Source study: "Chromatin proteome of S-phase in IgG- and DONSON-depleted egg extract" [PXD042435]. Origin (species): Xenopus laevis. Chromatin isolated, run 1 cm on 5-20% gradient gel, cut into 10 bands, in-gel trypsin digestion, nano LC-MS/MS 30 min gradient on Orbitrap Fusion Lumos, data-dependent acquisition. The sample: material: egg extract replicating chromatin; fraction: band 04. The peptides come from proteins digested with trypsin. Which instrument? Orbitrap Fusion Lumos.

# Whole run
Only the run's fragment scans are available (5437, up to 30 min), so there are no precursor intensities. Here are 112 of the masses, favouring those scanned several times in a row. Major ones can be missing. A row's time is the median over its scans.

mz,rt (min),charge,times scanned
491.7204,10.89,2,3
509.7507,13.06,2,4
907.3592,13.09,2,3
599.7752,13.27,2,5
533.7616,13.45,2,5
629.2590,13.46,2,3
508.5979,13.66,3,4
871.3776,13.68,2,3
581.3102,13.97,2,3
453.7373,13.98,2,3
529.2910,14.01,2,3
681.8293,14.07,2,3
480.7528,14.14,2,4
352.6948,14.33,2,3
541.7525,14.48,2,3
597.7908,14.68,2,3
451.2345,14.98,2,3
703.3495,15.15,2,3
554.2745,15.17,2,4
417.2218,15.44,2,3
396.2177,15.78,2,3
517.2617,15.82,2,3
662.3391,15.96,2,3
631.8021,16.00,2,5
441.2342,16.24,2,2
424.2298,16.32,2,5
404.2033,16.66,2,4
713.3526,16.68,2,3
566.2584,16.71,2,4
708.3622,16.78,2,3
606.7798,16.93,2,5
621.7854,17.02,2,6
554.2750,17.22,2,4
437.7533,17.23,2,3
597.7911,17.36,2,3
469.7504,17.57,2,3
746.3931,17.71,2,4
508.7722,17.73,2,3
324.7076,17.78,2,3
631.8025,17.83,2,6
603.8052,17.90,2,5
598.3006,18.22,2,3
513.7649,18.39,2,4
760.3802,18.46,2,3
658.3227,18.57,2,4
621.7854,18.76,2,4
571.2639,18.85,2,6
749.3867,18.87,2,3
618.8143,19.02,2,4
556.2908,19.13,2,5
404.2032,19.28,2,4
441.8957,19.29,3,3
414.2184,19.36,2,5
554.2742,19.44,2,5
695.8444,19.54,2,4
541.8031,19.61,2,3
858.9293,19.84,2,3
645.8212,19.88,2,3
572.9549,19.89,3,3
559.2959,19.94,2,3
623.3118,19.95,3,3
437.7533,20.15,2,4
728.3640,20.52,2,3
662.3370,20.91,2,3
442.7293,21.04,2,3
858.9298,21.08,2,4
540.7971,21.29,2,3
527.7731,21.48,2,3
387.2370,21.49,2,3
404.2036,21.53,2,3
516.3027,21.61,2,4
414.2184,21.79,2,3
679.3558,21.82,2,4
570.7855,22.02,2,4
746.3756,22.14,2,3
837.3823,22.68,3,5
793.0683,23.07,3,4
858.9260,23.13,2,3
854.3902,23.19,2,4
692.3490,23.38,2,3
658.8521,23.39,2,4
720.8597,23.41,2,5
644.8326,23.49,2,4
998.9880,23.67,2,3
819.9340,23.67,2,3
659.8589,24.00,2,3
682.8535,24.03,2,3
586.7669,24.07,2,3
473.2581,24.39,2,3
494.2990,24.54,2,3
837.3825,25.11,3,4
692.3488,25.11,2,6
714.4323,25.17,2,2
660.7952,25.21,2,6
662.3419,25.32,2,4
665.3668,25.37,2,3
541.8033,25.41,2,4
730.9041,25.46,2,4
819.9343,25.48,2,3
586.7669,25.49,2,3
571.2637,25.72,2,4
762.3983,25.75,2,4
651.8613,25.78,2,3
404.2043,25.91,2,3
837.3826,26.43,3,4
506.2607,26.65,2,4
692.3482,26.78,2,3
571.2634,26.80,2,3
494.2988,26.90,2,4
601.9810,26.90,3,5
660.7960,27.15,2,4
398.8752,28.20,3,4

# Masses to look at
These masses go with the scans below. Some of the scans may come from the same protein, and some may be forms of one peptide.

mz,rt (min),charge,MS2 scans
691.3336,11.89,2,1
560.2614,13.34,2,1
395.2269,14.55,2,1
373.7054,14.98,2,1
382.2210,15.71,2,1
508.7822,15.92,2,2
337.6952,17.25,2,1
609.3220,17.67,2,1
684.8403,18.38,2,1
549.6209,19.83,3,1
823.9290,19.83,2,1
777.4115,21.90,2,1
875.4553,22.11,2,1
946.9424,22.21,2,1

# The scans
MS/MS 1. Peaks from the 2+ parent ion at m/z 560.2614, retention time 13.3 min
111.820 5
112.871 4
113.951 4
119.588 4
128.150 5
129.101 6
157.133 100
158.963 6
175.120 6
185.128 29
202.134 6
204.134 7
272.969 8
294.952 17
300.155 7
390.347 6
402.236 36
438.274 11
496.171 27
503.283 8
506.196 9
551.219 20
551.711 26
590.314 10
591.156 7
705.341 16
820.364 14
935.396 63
Best match: ALDDDSTPTGK, probability 99%
From: Neurabin-1 (ppp1r9al.S, A0A8J0U0G3)
Interpreted peaks: 204.13 y2; 402.24 y4; 503.28 y5; 590.31 y6; 705.34 y7; 820.36 y8; 935.40 y9; 185.13 b2; 300.16 b3; 129.10 y1-H2O; 157.13 a2

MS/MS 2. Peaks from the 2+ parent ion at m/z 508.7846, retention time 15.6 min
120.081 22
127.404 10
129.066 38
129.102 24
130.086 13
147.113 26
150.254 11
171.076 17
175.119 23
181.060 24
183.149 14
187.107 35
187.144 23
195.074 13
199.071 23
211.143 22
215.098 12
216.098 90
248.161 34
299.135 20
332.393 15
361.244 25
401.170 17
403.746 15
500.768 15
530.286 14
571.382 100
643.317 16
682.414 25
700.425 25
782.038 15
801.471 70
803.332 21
Best match: TNTEPILTK, probability 99%
From: Neurabin-1 (ppp1r9al.S, A0A8J0U0G3)
Interpreted peaks: 147.11 y1; 248.16 y2; 361.24 y3; 571.38 y5; 700.43 y6; 801.47 y7; 216.10 b2; 129.10 y1-H2O; 130.09 y1-NH3; 682.41 y6-H2O; 199.07 b2-NH3; 299.14 b3-H2O; 183.15 int. PI-CO; 211.14 int. PI

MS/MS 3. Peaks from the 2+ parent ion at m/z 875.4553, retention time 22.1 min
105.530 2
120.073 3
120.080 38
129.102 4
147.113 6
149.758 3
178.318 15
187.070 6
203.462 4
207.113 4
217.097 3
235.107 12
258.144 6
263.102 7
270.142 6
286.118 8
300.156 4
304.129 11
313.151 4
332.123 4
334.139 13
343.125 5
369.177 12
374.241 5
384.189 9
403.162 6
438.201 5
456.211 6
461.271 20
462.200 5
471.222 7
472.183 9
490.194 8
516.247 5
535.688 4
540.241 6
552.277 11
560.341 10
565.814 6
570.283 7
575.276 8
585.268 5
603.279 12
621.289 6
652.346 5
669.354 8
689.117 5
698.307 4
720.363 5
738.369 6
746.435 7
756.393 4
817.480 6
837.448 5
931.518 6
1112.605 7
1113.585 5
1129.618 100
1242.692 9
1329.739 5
Best match: ADFSSLPTNASVVSVQK, probability 99%
From: Neurabin-1 (ppp1r9al.S, A0A8J0U0G3)
Interpreted peaks: 147.11 y1; 374.24 y3; 461.27 y4; 560.34 y5; 746.44 y7; 817.48 y8; 931.52 y9; 1129.62 y11; 1242.69 y12; 1329.74 y13; 187.07 b2; 334.14 b3; 621.29 b6; 129.10 y1-H2O; 258.14 y2-NH3; 1112.61 y11-NH3; 403.16 b4-H2O; 490.19 b5-H2O; 603.28 b6-H2O; 207.11 int. FS-CO; 217.10 int. FS-H2O; 235.11 int. FS; 263.10 int. DF; 313.15 int. PTN; 384.19 int. PTNA; 471.22 int. PTNAS; 570.28 int. PTNASV; 120.08 imm(F)

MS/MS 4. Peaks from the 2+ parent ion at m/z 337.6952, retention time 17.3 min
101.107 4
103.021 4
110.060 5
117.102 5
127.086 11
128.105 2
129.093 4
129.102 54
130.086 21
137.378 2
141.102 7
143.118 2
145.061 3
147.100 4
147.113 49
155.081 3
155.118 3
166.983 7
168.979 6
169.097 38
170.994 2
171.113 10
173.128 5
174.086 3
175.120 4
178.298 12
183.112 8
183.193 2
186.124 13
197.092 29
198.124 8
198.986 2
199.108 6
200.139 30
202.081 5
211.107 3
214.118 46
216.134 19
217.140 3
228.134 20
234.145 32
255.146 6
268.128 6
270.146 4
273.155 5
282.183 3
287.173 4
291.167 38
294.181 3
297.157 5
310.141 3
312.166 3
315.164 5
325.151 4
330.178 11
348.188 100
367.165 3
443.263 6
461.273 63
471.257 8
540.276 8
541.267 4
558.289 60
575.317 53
Best match: VNLGGSK, probability 99%
Interpreted peaks: 147.11 y1; 234.15 y2; 291.17 y3; 348.19 y4; 461.27 y5; 575.32 y6; 214.12 b2; 129.10 y1-H2O; 130.09 y1-NH3; 216.13 y2-H2O; 273.16 y3-H2O; 330.18 y4-H2O; 443.26 y5-H2O; 558.29 y6-NH3; 197.09 b2-NH3; 186.12 a2; 143.12 int. LG-CO; 145.06 int. GS; 171.11 int. LG; 200.14 int. NL-CO; 202.08 int. GGS; 228.13 int. NL; 315.16 int. LGGS; 101.11 imm(K)

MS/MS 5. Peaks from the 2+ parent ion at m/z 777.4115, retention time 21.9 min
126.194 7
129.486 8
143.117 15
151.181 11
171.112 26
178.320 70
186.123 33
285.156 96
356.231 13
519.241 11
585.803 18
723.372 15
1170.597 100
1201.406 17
Best match: AVNVPGDGVLIADGEK, probability 90%
From: Histone-lysine N-methyltransferase EHMT2 isoform X1 (ehmt2.L, A0A8J0TJX1)
Interpreted peaks: 519.24 y5; 1170.60 y12; 585.80 y12^2; 171.11 b2; 285.16 b3; 143.12 a2

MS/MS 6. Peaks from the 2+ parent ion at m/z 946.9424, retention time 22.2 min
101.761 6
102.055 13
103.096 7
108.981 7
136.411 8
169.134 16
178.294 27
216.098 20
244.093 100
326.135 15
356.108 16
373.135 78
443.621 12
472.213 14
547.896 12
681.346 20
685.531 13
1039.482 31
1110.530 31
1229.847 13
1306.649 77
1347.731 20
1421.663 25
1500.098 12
Best match: NEEVDPVAASAEYELEK, probability 90%
From: Neurabin-1 (ppp1r9al.S, A0A8J0U0G3)
Interpreted peaks: 681.35 y5; 1039.48 y9; 1110.53 y10; 1306.65 y12; 1421.66 y13; 244.09 b2; 373.14 b3; 356.11 b3-NH3; 216.10 a2; 102.06 imm(E)

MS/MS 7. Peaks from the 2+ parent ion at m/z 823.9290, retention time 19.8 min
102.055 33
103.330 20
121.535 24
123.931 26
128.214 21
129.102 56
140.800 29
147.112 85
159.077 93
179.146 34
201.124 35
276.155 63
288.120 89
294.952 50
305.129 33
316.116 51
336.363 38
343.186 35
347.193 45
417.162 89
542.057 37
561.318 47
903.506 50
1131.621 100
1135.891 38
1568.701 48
Best match: TGEEVDLDKVTLAEK, probability 99%
From: Neurabin-1 (ppp1r9al.S, A0A8J0U0G3)
Interpreted peaks: 147.11 y1; 276.16 y2; 347.19 y3; 561.32 y5; 903.51 y8; 1131.62 y10; 159.08 b2; 288.12 b3; 417.16 b4; 129.10 y1-H2O; 201.12 int. VT; 102.06 imm(E)

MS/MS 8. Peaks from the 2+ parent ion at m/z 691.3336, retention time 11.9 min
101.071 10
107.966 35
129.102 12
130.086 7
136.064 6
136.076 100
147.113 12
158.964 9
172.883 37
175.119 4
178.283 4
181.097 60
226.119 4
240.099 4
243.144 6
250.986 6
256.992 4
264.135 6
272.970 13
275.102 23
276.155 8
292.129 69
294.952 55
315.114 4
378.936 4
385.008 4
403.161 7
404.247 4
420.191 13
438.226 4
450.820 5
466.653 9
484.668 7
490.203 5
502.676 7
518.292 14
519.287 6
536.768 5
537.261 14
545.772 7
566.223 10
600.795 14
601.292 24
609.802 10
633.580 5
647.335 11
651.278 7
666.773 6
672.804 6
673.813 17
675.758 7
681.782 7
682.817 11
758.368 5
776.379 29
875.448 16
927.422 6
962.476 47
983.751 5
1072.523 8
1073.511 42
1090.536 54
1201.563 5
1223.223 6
Best match: YQQSVEENKEK, probability 99%
From: Neurabin-1 (ppp1r9al.S, A0A8J0U0G3)
Interpreted peaks: 147.11 y1; 276.16 y2; 404.25 y3; 518.29 y4; 647.34 y5; 776.38 y6; 875.45 y7; 438.23 y7^2; 962.48 y8; 1090.54 y9; 545.77 y9^2; 609.80 y10^2; 292.13 b2; 420.19 b3; 129.10 y1-H2O; 130.09 y1-NH3; 758.37 y6-H2O; 1072.52 y9-H2O; 1073.51 y9-NH3; 536.77 y9-H2O^2; 537.26 y9-NH3^2; 1201.56 y10-NH3; 600.80 y10-H2O^2; 601.29 y10-NH3^2; 275.10 b2-NH3; 403.16 b3-NH3; 264.14 a2; 682.82 parent-NH3^2; 243.14 int. NK; 101.07 imm(Q); 136.08 imm(Y)

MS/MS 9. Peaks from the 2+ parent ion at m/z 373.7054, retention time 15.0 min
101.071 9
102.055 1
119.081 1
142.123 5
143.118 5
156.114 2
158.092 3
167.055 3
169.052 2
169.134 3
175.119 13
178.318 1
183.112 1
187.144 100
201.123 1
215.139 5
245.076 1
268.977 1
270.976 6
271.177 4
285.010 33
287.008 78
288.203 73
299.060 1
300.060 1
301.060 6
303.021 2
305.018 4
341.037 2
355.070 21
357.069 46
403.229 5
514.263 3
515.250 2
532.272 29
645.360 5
Best match: none found

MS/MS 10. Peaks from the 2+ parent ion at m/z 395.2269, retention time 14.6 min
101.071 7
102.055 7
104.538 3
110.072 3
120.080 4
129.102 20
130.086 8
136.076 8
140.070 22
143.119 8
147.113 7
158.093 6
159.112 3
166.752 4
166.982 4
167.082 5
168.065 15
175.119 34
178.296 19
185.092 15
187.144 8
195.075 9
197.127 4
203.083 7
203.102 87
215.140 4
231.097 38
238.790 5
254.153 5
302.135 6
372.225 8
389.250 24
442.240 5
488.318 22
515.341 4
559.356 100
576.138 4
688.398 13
Best match: TEAVTIR, probability 98%
From: Inositol 1,4,5-triphosphate receptor associated 2 (irag2.L, A0A8J1MJ49)
Interpreted peaks: 175.12 y1; 389.25 y3; 488.32 y4; 559.36 y5; 688.40 y6; 231.10 b2; 302.14 b3; 158.09 y1-NH3; 372.23 y3-NH3; 203.10 a2; 187.14 int. TI-CO; 197.13 int. TI-H2O; 215.14 int. TI; 102.06 imm(E)

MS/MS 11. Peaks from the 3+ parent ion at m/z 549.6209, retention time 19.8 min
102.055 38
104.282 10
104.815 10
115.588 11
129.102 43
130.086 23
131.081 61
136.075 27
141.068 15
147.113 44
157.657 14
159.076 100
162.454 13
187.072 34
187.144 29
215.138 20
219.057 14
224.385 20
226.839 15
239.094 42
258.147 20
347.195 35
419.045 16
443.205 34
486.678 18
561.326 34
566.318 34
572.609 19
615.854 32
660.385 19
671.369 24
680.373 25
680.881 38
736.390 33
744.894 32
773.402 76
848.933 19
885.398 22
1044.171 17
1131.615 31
The same neutral mass as scan 7, at another charge and at about the same time. Shared peaks include that scan's b2, y1, y3, y5 and y10.
Best match: TGEEVDLDKVTLAEK, probability 99%
From: Neurabin-1 (ppp1r9al.S, A0A8J0U0G3)
Interpreted peaks: 147.11 y1; 347.20 y3; 561.33 y5; 660.39 y6; 1131.62 y10; 566.32 y10^2; 615.85 y11^2; 680.37 y12^2; 744.89 y13^2; 773.40 y14^2; 159.08 b2; 129.10 y1-H2O; 130.09 y1-NH3; 258.15 y2-H2O; 671.37 y12-H2O^2; 736.39 y13-NH3^2; 141.07 b2-H2O; 131.08 a2; 187.07 int. GE; 187.14 int. TL-CO; 215.14 int. TL; 102.06 imm(E)

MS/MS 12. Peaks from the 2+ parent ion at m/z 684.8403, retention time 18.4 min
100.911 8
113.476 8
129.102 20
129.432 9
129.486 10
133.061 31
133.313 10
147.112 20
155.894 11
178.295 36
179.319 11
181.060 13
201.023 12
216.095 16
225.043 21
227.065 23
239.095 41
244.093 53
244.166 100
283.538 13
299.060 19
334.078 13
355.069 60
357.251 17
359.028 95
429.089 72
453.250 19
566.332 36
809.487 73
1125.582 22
Best match: DQDSNPNLQIPK, probability 90%
From: Inositol 1,4,5-triphosphate receptor associated 2 (irag2.L, A0A8J1MJ49)
Interpreted peaks: 147.11 y1; 244.17 y2; 357.25 y3; 809.49 y7; 1125.58 y10; 244.09 b2; 129.10 y1-H2O; 227.07 b2-NH3; 216.10 a2; 566.33 int. PNLQI

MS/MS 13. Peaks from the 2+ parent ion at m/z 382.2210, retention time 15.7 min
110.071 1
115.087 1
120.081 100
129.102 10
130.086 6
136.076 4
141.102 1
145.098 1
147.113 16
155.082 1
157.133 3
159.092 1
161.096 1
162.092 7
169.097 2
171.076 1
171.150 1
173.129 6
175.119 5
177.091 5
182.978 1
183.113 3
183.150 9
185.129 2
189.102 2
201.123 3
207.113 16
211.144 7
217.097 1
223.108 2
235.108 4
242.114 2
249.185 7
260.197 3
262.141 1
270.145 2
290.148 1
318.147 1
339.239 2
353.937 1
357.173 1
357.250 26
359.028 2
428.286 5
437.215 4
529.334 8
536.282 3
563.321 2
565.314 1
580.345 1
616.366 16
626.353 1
Best match: FSTAPIK, probability 99%
From: Neurabin-1 (ppp1r9al.S, A0A8J0U0G3)
Interpreted peaks: 147.11 y1; 260.20 y2; 357.25 y3; 428.29 y4; 529.33 y5; 616.37 y6; 235.11 b2; 129.10 y1-H2O; 130.09 y1-NH3; 339.24 y3-H2O; 217.10 b2-H2O; 318.15 b3-H2O; 207.11 a2; 141.10 int. AP-CO; 169.10 int. AP; 183.15 int. PI-CO; 211.14 int. PI; 270.15 int. TAP; 120.08 imm(F)

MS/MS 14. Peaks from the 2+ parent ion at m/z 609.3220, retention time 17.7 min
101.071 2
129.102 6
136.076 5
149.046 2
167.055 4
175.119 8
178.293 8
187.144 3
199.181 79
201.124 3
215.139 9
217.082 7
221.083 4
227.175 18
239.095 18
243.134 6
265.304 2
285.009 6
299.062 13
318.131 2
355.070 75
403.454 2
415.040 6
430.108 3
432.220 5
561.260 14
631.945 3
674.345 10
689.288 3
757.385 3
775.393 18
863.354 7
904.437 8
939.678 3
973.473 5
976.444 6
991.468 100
Best match: LISETLEQER, probability 99%
From: Neurabin-1 (ppp1r9al.S, A0A8J0U0G3)
Interpreted peaks: 175.12 y1; 432.22 y3; 561.26 y4; 674.35 y5; 775.39 y6; 904.44 y7; 991.47 y8; 227.18 b2; 757.39 y6-H2O; 199.18 a2; 187.14 int. TL-CO; 201.12 int. IS; 215.14 int. TL; 217.08 int. SE; 243.13 int. LE; 318.13 int. SET; 101.07 imm(Q)

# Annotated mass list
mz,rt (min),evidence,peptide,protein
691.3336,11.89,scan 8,YQQSVEENKEK,ppp1r9al.S
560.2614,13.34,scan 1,ALDDDSTPTGK,ppp1r9al.S
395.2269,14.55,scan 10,TEAVTIR,irag2.L
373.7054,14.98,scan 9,unknown,-
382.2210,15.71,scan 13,FSTAPIK,ppp1r9al.S
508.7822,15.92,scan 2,TNTEPILTK,ppp1r9al.S
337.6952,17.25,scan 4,VNLGGSK,-
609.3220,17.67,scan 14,LISETLEQER,ppp1r9al.S
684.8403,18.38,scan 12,DQDSNPNLQIPK,irag2.L
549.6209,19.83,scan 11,TGEEVDLDKVTLAEK,ppp1r9al.S
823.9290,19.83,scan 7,TGEEVDLDKVTLAEK,ppp1r9al.S
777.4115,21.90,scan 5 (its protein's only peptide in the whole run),AVNVPGDGVLIADGEK,ehmt2.L (rests on one peptide)
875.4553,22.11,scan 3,ADFSSLPTNASVVSVQK,ppp1r9al.S
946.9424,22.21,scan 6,NEEVDPVAASAEYELEK,ppp1r9al.S

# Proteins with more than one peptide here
- Scans 1, 2, 3, 6, 7, 8, 11, 13 and 14: 8 peptides of Neurabin-1 (ppp1r9al.S, A0A8J0U0G3). These scans cover residues 95-111, 130-144, 514-520, 534-550, 657-666, 775-785, 1041-1049 and 1238-1248 of its 1354 residues.
- Scans 10 and 12: 2 peptides of Inositol 1,4,5-triphosphate receptor associated 2 (irag2.L, A0A8J1MJ49). These scans cover residues 28-39 and 731-737 of its 1485 residues.